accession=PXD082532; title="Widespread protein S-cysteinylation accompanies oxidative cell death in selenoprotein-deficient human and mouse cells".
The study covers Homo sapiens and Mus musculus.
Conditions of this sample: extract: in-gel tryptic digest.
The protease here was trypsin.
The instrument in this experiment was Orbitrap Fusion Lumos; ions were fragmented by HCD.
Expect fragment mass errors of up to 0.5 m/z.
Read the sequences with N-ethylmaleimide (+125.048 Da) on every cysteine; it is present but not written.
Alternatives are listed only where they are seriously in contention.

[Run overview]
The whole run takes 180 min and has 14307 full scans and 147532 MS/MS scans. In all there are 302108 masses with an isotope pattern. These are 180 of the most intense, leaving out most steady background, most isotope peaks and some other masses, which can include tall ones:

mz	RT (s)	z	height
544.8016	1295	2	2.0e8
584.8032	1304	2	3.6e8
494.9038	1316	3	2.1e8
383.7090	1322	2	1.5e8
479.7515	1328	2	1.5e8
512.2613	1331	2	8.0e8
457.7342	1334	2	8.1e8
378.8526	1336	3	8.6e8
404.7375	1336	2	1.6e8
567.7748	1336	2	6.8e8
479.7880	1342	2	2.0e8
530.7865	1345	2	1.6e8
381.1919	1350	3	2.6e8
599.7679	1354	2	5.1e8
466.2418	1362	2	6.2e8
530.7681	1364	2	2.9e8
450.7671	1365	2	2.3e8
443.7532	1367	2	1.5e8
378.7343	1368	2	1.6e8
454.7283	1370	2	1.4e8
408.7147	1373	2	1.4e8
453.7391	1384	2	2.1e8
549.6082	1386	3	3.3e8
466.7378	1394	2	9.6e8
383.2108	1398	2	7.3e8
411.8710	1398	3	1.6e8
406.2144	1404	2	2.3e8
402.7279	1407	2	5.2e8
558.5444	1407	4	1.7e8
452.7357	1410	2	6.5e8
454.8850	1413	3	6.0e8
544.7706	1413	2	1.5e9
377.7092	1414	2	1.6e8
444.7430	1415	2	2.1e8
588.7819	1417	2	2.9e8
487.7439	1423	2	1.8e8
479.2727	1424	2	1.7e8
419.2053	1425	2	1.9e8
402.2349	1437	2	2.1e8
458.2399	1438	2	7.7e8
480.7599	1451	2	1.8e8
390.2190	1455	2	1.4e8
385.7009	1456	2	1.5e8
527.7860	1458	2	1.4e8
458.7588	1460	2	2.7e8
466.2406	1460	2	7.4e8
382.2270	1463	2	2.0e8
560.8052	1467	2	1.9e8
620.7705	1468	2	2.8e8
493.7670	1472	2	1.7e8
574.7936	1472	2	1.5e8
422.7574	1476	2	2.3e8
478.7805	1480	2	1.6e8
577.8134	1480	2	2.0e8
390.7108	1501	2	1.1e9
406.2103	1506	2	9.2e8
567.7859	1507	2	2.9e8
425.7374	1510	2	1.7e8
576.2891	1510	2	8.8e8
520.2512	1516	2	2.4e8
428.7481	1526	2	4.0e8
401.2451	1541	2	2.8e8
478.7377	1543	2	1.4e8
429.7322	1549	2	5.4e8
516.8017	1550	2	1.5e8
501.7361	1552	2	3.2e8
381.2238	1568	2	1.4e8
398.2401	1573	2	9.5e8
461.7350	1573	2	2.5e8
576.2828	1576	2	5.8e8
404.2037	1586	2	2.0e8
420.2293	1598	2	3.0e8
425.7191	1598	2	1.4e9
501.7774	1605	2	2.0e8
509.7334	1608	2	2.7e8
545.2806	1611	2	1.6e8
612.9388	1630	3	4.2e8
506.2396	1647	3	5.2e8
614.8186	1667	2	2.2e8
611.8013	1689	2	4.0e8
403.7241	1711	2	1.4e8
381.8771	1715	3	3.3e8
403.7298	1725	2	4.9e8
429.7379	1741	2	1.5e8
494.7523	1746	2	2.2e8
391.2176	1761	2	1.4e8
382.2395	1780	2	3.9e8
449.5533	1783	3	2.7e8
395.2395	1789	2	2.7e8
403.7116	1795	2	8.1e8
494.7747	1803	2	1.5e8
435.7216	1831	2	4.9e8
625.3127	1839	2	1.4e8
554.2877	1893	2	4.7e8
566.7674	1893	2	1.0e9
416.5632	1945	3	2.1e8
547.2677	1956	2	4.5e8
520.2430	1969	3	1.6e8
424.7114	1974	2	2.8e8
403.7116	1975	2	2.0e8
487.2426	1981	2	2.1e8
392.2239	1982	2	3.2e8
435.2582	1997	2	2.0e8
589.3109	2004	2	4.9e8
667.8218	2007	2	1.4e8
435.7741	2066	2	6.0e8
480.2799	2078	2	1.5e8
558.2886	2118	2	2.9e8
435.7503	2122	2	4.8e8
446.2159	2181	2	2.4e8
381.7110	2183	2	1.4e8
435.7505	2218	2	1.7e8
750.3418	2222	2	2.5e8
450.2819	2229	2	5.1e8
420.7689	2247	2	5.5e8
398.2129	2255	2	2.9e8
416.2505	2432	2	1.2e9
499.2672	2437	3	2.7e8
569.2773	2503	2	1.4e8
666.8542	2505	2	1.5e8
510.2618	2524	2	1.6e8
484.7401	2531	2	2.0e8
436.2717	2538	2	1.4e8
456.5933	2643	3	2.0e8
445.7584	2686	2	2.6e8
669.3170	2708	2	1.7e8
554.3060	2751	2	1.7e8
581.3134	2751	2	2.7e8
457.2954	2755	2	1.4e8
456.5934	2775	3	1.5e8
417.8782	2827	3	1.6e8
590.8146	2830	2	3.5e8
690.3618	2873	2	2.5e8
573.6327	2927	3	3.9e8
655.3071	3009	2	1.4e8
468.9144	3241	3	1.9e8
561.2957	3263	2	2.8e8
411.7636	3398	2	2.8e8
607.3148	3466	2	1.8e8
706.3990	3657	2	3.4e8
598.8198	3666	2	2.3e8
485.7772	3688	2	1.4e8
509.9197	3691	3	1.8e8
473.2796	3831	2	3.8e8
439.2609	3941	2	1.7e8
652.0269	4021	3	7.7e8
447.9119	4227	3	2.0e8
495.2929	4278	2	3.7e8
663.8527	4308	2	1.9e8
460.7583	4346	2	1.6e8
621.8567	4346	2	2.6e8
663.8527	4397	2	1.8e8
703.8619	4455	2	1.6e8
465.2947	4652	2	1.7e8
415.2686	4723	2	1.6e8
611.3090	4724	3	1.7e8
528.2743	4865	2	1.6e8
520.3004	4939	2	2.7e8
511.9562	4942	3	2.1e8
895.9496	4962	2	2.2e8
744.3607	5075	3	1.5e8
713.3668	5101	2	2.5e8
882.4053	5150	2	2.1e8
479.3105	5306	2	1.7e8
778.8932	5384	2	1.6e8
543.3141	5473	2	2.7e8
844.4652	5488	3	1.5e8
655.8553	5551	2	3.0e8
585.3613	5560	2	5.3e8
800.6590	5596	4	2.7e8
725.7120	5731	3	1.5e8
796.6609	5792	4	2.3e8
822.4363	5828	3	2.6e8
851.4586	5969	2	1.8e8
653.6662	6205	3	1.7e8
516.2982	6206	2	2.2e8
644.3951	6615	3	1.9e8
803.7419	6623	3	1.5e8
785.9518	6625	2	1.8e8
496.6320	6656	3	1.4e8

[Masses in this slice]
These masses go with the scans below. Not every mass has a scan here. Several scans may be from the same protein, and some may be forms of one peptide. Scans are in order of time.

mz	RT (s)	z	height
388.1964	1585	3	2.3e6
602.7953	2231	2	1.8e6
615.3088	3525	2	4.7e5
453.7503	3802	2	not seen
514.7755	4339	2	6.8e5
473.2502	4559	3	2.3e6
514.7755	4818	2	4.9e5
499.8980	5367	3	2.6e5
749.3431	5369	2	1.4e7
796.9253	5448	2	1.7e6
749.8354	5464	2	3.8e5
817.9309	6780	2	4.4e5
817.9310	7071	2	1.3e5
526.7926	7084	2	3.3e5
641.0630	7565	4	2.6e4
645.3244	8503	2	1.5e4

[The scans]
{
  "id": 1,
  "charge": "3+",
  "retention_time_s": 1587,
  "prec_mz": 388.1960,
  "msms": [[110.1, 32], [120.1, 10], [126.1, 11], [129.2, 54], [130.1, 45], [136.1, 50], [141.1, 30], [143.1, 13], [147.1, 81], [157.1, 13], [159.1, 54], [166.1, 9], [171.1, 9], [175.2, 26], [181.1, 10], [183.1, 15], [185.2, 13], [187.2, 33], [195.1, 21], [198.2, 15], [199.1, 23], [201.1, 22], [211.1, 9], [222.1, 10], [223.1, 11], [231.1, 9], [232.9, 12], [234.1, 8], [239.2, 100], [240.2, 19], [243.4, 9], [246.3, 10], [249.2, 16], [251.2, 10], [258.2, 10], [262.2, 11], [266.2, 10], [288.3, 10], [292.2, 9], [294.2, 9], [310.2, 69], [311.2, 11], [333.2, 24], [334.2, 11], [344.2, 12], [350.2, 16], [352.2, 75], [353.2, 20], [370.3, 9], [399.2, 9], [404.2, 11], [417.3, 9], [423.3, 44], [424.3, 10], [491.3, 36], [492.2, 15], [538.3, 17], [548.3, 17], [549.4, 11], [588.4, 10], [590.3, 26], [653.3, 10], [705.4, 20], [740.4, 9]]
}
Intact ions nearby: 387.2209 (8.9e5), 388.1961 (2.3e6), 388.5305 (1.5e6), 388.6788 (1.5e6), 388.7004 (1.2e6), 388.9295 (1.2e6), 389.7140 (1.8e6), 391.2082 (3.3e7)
Top candidate: THLASDDLYK, near certain
Peak assignments: b2 (239.2) | y1 (147.1) | b3 (352.2) | y2 (310.2) | y1-H2O (129.2) | imm(Y) (136.1) | y3 or b4 (423.3) | imm(H) (110.1) | b3 13C (353.2) | y4 (538.3) | b2++ (120.1) | y5 (653.3) | y2-H2O (292.2) | y6 or b7 (740.4) | a2 (211.1)

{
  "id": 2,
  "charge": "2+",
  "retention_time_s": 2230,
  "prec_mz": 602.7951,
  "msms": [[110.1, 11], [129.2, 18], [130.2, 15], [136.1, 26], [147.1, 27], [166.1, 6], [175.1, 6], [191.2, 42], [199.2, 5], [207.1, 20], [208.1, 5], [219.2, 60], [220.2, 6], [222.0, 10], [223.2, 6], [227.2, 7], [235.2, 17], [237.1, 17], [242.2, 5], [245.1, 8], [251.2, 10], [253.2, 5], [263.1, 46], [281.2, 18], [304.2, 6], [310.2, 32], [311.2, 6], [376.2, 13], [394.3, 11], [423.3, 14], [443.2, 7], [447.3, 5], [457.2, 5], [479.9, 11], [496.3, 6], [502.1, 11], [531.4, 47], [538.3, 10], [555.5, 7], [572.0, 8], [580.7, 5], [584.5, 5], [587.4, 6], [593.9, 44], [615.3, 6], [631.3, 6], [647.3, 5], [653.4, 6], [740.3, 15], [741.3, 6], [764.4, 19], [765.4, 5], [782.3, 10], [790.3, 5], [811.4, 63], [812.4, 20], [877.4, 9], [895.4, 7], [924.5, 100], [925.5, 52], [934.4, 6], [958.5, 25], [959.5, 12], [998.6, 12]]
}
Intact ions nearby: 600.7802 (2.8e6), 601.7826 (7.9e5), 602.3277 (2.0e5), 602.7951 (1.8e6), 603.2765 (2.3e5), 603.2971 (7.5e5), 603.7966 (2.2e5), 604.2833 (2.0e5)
Compared with scan 1, the neutral mass is about 42.01 Da heavier. Recurring here: scan 1's y1, y2, y4 and y5. Shifted by that mass: scan 1's b2 to 281.2, b3 to 394.3.
Top candidate: (+42.01)-THLASDDLYK, very likely
Peak assignments: y8 (924.5) | y7 (811.4) | y8 13C (925.5) | y9++ (531.4) | b2-H2O (263.1) | parent-H2O++ (593.9) | y2 (310.2) | y1 (147.1) | imm(Y) (136.1) | y7 13C (812.4) | b7-H2O (764.4) | b2 (281.2) | y1-H2O (129.2) | y6 (740.3) | y3 (423.3) | b3-H2O (376.2) | imm(H) (110.1) | b3 (394.3) | y4 (538.3) | b7 (782.3) | b8-H2O (877.4) | b8 (895.4) | y6 13C (741.3) | y5 (653.4) | a2 (253.2) | b4-H2O (447.3) | b7-H2O 13C (765.4)

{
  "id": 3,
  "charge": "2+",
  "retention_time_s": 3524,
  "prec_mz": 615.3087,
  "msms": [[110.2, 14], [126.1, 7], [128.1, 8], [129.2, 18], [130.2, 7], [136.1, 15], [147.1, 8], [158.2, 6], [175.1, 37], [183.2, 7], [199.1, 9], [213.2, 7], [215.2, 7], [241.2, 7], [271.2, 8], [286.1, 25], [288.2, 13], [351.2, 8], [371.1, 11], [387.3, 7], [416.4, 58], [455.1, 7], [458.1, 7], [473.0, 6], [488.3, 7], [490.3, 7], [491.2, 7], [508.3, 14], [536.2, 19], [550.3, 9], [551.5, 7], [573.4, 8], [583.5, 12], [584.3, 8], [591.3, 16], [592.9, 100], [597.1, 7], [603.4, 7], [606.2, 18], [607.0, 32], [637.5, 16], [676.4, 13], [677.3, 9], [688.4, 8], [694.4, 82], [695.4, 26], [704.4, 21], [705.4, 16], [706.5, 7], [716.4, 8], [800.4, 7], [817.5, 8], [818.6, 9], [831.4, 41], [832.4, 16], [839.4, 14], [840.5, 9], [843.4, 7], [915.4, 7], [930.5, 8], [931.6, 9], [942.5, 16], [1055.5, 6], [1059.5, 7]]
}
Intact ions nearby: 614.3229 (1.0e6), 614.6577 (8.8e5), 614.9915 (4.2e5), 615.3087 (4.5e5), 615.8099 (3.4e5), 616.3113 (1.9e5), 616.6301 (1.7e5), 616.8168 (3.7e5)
Top candidate: CGLHGSYVLR, near certain
Peak assignments: y6 (694.4) | y7++ (416.4) | y7 (831.4) | y1 (175.1) | y6 13C (695.4) | b2 (286.1) | b4 (536.2) | parent-H2O++ (606.2) | y7 13C (832.4) | b8 (942.5) | y5 (637.5) | imm(Y) (136.1) | a4 (508.3) | imm(H) (110.2) | y2 (288.2) | y6-H2O (676.4) | a3 (371.1) | y4 (550.3) | y2-NH3 (271.2) | b7 (843.4) | y3 (387.3) | b9 (1055.5) | y1-NH3 (158.2)

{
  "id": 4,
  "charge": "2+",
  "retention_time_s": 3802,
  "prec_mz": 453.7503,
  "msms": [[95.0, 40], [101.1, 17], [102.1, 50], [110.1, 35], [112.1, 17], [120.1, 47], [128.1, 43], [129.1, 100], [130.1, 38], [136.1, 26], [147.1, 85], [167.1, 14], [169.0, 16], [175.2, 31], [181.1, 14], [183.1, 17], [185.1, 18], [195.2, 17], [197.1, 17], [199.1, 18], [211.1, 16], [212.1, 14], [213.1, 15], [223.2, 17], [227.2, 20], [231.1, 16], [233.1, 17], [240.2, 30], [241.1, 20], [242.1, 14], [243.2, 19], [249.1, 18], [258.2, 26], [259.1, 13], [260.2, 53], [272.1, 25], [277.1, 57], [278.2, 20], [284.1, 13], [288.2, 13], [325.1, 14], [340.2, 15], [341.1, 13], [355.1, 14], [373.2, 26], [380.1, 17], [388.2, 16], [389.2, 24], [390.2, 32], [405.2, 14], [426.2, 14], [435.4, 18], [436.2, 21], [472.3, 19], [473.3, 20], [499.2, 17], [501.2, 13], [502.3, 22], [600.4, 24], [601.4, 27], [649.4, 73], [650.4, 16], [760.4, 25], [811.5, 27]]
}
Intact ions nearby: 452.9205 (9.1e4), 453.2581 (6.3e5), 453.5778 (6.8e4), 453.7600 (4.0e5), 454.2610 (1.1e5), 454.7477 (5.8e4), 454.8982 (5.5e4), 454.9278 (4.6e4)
Top candidate: (+42.01)-SQFEILK, toss-up; (+42.01)-SQFELLK, toss-up
The sequence fits with Ile and with Leu.
Peak assignments under the best match: y1-H2O (129.1) | y1 (147.1) | y5 (649.4) | y2 (260.2) | a1 (102.1) | imm(F) (120.1) | b2-H2O (240.2) | b2 (258.2) | y3 (373.2) | b6 (760.4) | y6++ (389.2) | y4 (502.3) | y5 13C (650.4) | b3-NH3 (388.2) | b3 (405.2)

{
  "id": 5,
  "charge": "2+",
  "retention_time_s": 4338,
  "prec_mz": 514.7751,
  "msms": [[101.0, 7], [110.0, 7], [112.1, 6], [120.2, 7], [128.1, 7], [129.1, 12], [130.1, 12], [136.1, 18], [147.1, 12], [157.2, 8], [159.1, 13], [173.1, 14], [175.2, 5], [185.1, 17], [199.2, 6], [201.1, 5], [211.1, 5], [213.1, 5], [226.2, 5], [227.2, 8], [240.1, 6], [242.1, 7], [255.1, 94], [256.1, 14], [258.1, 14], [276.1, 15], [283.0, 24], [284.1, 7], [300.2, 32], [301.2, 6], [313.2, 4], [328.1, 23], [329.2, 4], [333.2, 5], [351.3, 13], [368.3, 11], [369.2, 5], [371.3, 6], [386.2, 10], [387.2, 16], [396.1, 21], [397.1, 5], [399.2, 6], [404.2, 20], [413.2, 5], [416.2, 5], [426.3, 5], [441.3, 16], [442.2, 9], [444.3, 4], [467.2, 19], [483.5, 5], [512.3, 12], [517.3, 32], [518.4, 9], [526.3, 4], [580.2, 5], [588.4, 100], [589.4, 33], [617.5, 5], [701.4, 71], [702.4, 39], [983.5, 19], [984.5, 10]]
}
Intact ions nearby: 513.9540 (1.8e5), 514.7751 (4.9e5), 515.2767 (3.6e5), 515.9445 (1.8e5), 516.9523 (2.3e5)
Top candidate: CVIALQEK, near certain
Peak assignments: y5 (588.4) | y6 (701.4) | y6 13C (702.4) | y5 13C (589.4) | a2 (300.2) | y4 (517.3) | b2 (328.1) | y3 (404.2) | y3-NH3 (387.2) | b3 (441.3) | y2 (276.1) | y2-H2O (258.1) | y6++ (351.3) | b4 (512.3) | y1-H2O (129.1) | y1 (147.1) | y3-H2O (386.2) | y4 13C (518.4) | a3 (413.2) | a1 (201.1)

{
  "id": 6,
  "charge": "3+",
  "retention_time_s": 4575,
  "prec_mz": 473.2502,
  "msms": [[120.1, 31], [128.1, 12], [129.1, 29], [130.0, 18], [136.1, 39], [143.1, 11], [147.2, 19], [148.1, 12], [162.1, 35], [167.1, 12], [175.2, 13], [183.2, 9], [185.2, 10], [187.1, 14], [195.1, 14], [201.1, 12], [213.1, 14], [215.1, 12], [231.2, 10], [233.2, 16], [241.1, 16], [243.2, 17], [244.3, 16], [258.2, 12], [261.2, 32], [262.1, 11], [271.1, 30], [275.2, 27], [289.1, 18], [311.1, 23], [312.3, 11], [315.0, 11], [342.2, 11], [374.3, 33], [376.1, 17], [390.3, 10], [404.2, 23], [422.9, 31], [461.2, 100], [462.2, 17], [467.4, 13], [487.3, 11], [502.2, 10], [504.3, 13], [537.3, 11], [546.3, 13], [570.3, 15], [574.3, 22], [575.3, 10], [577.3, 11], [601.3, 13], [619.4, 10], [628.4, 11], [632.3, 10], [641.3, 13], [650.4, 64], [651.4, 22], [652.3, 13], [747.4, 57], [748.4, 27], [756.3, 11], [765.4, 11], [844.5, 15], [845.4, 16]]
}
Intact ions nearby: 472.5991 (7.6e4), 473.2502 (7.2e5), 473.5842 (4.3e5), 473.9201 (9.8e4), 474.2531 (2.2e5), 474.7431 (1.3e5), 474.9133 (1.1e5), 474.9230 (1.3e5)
Top candidate: (+42.01)-VFDGIPPPYDKK, very likely
Peak assignments: b4 (461.2) | y5 (650.4) | y6 (747.4) | imm(Y) (136.1) | y6++ (374.3) | a2 (261.2) | imm(F) (120.1) | y7++ (422.9) | b2-H2O (271.1) | y1-H2O (129.1) | y2 (275.2) | y6 13C (748.4) | b3 (404.2) | y5 13C (651.4) | b5 (574.3) | y1 (147.2) | b2 (289.1) | b4 13C (462.2) | y7 (844.5) | parent-H2O+++ (467.4) | a5 (546.3) | y3 (390.3) | b5 13C (575.3) | y5-H2O (632.3)

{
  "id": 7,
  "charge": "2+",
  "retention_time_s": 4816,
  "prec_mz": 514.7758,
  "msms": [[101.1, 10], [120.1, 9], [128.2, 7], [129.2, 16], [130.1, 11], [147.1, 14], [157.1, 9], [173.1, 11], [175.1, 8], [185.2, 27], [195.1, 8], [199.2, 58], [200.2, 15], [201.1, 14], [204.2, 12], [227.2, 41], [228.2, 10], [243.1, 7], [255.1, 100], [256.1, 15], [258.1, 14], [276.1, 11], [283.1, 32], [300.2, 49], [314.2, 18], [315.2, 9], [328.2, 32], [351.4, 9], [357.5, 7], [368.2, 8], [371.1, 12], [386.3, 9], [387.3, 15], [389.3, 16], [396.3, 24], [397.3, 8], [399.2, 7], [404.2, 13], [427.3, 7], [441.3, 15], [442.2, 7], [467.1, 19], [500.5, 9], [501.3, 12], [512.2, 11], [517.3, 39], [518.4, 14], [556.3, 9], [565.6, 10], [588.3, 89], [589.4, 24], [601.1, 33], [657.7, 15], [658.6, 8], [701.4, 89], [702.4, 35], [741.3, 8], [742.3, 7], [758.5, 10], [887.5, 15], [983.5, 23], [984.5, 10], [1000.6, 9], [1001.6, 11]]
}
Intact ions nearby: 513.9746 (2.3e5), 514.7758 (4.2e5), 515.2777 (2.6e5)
Same precursor as scan 5, but 8 min later. The peaks in common include that scan's b4, y1, y2, y3, y4, y5, y6 and y6++.
Top candidate: CVIALQEK, near certain
Peak assignments: y6 (701.4) | y5 (588.3) | a2 (300.2) | y4 (517.3) | y6 13C (702.4) | b2 (328.2) | y5 13C (589.4) | y1-H2O (129.2) | b3 (441.3) | y2-H2O (258.1) | y4 13C (518.4) | y1 (147.1) | y3 (404.2) | b4 (512.2) | y2 (276.1) | y6++ (351.4)

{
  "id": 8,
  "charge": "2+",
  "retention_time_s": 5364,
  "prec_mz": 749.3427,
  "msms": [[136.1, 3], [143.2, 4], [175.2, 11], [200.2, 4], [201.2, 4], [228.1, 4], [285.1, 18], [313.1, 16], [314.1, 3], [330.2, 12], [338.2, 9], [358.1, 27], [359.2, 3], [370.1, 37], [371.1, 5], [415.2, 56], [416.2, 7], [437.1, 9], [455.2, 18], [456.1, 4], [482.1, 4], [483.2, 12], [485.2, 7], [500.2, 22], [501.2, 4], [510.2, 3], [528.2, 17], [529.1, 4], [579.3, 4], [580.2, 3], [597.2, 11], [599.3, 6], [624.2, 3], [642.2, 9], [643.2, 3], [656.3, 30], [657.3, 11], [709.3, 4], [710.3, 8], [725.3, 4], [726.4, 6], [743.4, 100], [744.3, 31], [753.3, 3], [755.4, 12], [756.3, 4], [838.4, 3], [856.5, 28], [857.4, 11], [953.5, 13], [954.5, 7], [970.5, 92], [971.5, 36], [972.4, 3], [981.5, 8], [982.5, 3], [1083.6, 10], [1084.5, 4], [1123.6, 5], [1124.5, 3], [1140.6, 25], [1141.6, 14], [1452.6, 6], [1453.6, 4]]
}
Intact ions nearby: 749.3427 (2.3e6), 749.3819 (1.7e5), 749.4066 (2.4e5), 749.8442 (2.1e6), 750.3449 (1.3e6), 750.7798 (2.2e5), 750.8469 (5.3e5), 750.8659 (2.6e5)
Top candidate: CEGINISGNFYR, near certain
Peak assignments: y6 (743.4) | y8 (970.5) | b3 (415.2) | y8 13C (971.5) | y6 13C (744.3) | y5 (656.3) | y7 (856.5) | b2 (358.1) | y10 (1140.6) | a4 (500.2) | b4 (528.2) | y10 13C (1141.6) | y8-NH3 (953.5) | b6 (755.4) | a2 (330.2) | y7 13C (857.4) | y1 (175.2) | y5 13C (657.3) | y9 (1083.6) | y2 (338.2) | b5 (642.2) | y3 (485.2) | b3 13C (416.2) | y8-NH3 13C (954.5) | y6-NH3 (726.4) | y4 (599.3) | y10-NH3 (1123.6) | y9 13C (1084.5) | b6 13C (756.3) | a1 (201.2) | b4 13C (529.1) | y6-H2O (725.3) | b2 13C (359.2) | y7-H2O (838.4) | imm(Y) (136.1) | b4-H2O (510.2) | b5-H2O (624.2) | y10-NH3 13C (1124.5) | b5 13C (643.2)

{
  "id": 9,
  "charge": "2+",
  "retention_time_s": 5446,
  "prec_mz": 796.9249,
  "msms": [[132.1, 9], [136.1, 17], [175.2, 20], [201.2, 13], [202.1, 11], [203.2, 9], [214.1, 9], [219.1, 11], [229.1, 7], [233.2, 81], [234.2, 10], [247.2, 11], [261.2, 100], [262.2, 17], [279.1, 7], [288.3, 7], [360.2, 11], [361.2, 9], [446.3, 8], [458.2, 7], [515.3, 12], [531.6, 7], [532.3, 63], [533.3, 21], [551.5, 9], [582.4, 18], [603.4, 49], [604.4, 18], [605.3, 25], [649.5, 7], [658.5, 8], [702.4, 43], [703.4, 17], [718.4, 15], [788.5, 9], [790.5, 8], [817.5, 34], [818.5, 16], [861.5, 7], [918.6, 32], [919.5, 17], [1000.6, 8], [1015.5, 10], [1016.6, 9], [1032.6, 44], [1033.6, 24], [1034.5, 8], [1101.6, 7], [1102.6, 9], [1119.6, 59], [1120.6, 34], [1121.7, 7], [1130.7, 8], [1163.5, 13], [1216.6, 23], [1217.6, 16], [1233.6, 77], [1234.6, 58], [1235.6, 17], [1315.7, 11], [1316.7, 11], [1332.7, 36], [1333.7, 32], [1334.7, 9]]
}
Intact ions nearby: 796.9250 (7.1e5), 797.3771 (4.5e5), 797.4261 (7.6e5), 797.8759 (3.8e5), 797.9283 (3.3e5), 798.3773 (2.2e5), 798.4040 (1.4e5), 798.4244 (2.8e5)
Top candidate: IFVNSNTDVAPFLR, near certain
Peak assignments: b2 (261.2) | a2 (233.2) | y11 (1233.6) | y4 (532.3) | y10 (1119.6) | y11 13C (1234.6) | y5 (603.4) | y9 (1032.6) | y6 (702.4) | y12 (1332.7) | y7 (817.5) | y10 13C (1120.6) | y12 13C (1333.7) | y8 (918.6) | y9 13C (1033.6) | y11-NH3 (1216.6) | y1 (175.2) | y5 13C (604.4) | y8 13C (919.5) | y6 13C (703.4) | y11-NH3 13C (1217.6) | y7 13C (818.5) | y4-NH3 (515.3) | y12-NH3 (1315.7) | b3 (360.2) | y12-NH3 13C (1316.7) | y9-NH3 (1015.5) | y10-NH3 (1102.6) | y10-H2O++ (551.5) | a11 (1130.7) | a4 (446.3) | y2 (288.3) | y10-H2O (1101.6)

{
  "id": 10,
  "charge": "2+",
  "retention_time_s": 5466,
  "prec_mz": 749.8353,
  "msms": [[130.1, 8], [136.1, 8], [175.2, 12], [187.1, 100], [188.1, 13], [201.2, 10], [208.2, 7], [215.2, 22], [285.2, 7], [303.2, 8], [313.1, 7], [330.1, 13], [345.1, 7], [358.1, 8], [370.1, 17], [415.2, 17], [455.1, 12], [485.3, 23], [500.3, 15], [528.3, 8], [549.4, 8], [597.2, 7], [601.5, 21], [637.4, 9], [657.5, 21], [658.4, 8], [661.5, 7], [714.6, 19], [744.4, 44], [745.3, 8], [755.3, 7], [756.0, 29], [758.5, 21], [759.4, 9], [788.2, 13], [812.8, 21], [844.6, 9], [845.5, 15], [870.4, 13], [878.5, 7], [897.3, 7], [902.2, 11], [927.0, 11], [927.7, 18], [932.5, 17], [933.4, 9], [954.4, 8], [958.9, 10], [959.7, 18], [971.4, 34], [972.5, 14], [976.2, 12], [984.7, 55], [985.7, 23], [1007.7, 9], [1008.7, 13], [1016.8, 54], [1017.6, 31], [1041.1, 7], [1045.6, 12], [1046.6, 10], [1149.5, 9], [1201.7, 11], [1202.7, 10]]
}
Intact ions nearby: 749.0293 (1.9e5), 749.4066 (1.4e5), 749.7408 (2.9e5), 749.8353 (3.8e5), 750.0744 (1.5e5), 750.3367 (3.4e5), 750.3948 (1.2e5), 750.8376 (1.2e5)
Against scan 8, this peptide measures about 0.99 Da heavier. The peaks in common include that scan's b2, b3, b4, b6, y1 and y3.
Top candidate: CEGINISGN(+0.98)FYR, near certain
Peak assignments: y6 (744.4) | y8 (971.4) | y3 (485.3) | b3 (415.2) | a4 (500.3) | y8 13C (972.5) | a2 (330.1) | y1 (175.2) | a1 (201.2) | imm(Y) (136.1) | y6 13C (745.3) | b4 (528.3) | b2 (358.1) | b6 (755.3)

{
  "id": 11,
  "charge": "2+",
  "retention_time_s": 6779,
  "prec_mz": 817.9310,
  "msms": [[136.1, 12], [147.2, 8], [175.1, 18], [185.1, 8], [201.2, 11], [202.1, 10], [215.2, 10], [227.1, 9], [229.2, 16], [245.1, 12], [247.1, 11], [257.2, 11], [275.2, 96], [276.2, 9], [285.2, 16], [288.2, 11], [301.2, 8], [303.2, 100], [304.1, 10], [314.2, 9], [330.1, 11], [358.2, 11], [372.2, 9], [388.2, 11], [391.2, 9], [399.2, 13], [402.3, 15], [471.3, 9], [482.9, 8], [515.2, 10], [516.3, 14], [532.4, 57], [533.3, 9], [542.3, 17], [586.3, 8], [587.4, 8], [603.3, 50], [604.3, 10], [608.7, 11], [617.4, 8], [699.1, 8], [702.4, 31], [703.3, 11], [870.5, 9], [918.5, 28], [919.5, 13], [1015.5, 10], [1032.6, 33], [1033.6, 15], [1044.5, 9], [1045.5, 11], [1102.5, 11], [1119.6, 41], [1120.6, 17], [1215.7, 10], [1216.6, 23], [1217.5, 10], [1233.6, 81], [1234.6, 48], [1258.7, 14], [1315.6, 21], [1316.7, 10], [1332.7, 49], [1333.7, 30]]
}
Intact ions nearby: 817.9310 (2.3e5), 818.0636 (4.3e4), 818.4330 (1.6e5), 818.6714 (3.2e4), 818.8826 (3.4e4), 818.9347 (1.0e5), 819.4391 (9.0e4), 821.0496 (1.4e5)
Against scan 9, this peptide measures about 42.01 Da heavier. The peaks in common include scan 9's y2, y4, y6, y8, y9, y10, y11 and y12. Shifted by that mass: that scan's b2 to 303.2, b3 to 402.3.
Top candidate: (+42.01)-IFVNSNTDVAPFLR, likely
Peak assignments: b2 (303.2) | a2 (275.2) | y11 (1233.6) | y4 (532.4) | y5 or b5 (603.3) | y12 (1332.7) | y11 13C (1234.6) | y10 (1119.6) | y9 (1032.6) | y6 (702.4) | y12 13C (1333.7) | y8 (918.5) | y11-NH3 (1216.6) | y12-NH3 (1315.6) | y1 (175.1) | y10 13C (1120.6) | b2-H2O (285.2) | b3 (402.3) | y9 13C (1033.6) | b4 (516.3) | y8 13C (919.5) | y6 13C (703.3) | y2 (288.2) | y10-NH3 (1102.5) | y11-NH3 13C (1217.5) | y12-NH3 13C (1316.7) | b9-NH3 or y9-NH3 (1015.5) | y4 13C (533.3) | y11++ (617.4) | b5-NH3 (586.3)

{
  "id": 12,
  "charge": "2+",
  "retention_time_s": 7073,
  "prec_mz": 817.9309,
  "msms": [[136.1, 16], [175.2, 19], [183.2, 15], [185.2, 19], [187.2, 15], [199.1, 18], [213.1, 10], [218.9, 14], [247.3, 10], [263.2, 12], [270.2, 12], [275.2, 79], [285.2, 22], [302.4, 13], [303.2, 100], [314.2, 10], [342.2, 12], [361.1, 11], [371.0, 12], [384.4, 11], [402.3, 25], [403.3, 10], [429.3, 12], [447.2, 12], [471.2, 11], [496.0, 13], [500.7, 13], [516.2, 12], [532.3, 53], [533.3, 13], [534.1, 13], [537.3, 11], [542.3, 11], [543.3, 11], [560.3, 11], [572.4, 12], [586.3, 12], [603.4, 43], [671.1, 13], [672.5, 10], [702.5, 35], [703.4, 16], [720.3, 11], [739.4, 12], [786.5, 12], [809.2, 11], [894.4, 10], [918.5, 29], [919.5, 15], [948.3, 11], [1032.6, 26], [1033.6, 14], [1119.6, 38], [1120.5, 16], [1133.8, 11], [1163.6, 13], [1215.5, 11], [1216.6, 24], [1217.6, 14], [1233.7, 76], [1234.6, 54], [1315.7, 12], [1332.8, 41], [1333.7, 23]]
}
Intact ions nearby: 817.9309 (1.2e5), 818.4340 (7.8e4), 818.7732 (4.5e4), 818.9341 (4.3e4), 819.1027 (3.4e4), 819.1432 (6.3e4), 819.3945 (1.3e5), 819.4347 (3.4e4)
Relative to scan 9, the neutral mass is about 42.01 Da heavier. Recurring here: scan 9's y1, y4, y5, y6, y8, y10, y11 and y12. Moved by the same mass: scan 9's b2 to 303.2, b3 to 402.3.
Top candidate: (+42.01)-IFVNSNTDVAPFLR, likely
Peak assignments: b2 (303.2) | a2 (275.2) | y11 (1233.7) | y11 13C (1234.6) | y4 (532.3) | y5 (603.4) | y12 (1332.8) | y10 (1119.6) | y6 (702.5) | y8 (918.5) | y9 or b9 (1032.6) | b3 (402.3) | y12 13C (1333.7) | b2-H2O (285.2) | y1 (175.2) | y6 13C (703.4) | y10 13C (1120.5) | y8 13C (919.5) | y4 13C (533.3) | b4 (516.2) | y12-NH3 (1315.7) | b5-NH3 (586.3) | y2-H2O (270.2) | parent-H2O++ (809.2)

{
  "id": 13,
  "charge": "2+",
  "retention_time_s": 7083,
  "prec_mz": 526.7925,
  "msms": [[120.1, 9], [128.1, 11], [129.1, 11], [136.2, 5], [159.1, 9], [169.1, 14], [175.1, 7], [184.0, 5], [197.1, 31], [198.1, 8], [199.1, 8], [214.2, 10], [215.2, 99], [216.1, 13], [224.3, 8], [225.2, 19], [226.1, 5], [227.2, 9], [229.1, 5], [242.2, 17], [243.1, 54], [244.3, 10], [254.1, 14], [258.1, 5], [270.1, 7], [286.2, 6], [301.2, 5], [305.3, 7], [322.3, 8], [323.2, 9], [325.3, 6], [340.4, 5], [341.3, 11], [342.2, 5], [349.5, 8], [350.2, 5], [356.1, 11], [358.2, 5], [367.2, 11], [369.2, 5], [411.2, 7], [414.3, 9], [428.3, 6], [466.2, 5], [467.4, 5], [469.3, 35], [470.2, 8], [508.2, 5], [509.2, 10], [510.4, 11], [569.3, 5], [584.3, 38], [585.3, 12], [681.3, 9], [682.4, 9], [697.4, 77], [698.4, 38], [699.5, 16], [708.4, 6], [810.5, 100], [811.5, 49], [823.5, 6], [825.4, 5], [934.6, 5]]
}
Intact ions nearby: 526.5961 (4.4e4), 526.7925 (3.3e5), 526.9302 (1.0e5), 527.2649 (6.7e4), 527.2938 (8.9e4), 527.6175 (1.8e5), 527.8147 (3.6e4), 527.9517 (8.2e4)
Top candidate: (+42.01)-SLLIDFFR, likely
Peak assignments: y6 (810.5) | a2 (215.2) | y5 (697.4) | b2 (243.1) | y6 13C (811.5) | y5 13C (698.4) | y4 (584.3) | y3 or b4 (469.3) | b2-H2O (225.2) | y4 13C (585.3) | b3 (356.1) | imm(F) (120.1) | y2 (322.3) | y1 (175.1)

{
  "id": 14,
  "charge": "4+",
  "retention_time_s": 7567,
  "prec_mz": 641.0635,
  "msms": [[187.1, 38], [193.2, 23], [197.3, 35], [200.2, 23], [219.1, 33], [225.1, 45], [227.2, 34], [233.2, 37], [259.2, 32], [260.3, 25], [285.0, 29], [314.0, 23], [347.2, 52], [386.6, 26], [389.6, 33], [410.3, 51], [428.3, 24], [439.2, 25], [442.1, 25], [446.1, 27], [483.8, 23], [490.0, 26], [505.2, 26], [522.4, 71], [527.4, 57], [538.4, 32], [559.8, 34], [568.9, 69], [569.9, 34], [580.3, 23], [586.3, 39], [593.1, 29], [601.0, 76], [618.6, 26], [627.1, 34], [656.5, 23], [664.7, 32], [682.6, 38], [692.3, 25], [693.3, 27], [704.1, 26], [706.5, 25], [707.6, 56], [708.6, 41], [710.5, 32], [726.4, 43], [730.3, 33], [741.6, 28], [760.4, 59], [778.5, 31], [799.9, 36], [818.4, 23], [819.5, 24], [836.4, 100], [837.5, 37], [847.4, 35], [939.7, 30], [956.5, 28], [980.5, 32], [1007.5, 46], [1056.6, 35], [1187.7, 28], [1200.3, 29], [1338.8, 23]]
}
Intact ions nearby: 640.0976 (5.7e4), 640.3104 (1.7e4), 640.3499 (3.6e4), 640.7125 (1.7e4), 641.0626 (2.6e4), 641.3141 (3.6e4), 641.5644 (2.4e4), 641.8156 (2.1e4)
Top candidate: M(+15.99)YDYHVLDM(+15.99)IELGIENFVSLK, near certain
Peak assignments: y7 (836.4) | b9++ (601.0) | b8++ (527.4) | y6 (707.6) | y3 (347.2) | b5 (726.4) | y7 13C (837.5) | b12++ (778.5) | y4-H2O (428.3) | y7-NH3 (819.5) | y7-H2O (818.4)

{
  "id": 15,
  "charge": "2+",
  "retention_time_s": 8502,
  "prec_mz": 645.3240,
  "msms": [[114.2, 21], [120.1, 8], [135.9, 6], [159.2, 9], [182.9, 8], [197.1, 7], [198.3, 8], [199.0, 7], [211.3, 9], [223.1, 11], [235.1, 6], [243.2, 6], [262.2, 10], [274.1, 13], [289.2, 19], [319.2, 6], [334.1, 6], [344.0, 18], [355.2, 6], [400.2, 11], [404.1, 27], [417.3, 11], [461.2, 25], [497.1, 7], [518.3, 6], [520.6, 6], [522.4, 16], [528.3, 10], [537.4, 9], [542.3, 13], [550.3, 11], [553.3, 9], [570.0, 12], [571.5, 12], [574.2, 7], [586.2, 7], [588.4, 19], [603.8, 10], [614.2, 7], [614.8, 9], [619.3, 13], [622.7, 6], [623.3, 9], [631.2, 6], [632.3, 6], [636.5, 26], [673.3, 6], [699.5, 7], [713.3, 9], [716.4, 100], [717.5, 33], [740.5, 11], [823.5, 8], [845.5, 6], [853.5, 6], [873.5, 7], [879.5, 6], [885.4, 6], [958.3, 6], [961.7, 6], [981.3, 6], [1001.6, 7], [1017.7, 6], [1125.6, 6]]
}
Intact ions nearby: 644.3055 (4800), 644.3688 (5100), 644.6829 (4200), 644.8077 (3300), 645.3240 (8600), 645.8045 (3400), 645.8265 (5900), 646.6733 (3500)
Against scan 6, this peptide measures about 128.10 Da lighter. The peaks in common include that scan's b2, b3, b4 and b5. Moved by the same mass: scan 6's y3 to 262.2 (y2 here), y5 to 522.4 (y4 here), y6 to 619.3 (y5 here), y7 to 716.4 (y6 here).
Top candidate: (+42.01)-VFDGIPPPYDK, very likely
Peak assignments: y6 (716.4) | y6 13C (717.5) | b3 (404.1) | parent-H2O++ (636.5) | b4 (461.2) | a1 (114.2) | b2 (289.2) | y4 (522.4) | y5 (619.3) | y2 (262.2) | imm(F) (120.1) | y9 (1001.6) | b5 (574.2) | b10-H2O (1125.6)

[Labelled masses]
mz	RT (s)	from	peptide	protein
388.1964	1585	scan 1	THLASDDLYK	RPF2
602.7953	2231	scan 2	(+42.01)-THLASDDLYK	RPF2
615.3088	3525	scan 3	CGLHGSYVLR	DOK1
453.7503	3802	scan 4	(+42.01)-SQFEILK (I or L uncertain)	DDX27 (or a close relative)
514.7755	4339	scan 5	CVIALQEK	CTNNA1
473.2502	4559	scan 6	(+42.01)-VFDGIPPPYDKK	RPL13A (or a close relative)
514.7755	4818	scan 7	CVIALQEK	CTNNA1
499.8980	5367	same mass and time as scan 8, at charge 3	CEGINISGNFYR	RPL13A
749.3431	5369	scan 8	CEGINISGNFYR	RPL13A
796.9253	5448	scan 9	IFVNSNTDVAPFLR	DDX27
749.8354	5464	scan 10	CEGINISGN(+0.98)FYR	RPL13A
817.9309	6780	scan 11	(+42.01)-IFVNSNTDVAPFLR (uncertain)	DDX27, if the peptide is right
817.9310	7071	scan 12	(+42.01)-IFVNSNTDVAPFLR (uncertain)	DDX27, if the peptide is right
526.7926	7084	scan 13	(+42.01)-SLLIDFFR (uncertain)	RPF2, if the peptide is right
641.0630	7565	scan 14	M(+15.99)YDYHVLDM(+15.99)IELGIENFVSLK	RPF2
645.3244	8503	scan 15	(+42.01)-VFDGIPPPYDK	RPL13A (or a close relative)

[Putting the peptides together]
- Scans 1, 2 and 14: 2 peptides of Ribosome production factor 2 homolog (RPF2, Q9H7B2, Homo sapiens). These scans cover residues 108-128 and 228-237 of its 306 residues. Scan 13 may belong here too.
- Scans 4 and 9: 2 peptides of Probable ATP-dependent RNA helicase DDX27 (DDX27, Q96GQ7, Homo sapiens). These scans cover residues 392-405 and 669-675 of its 765 residues. 1 of the peptides could also come from a close relative. Scans 11 and 12 may belong here too.
- Scans 6, 8, 10 and 15: 3 peptides of Large ribosomal subunit protein uL13 (RPL13A, P40429, Homo sapiens). These scans cover residues 38-49 and 104-115 of its 203 residues. 2 of the peptides could also come from a close relative.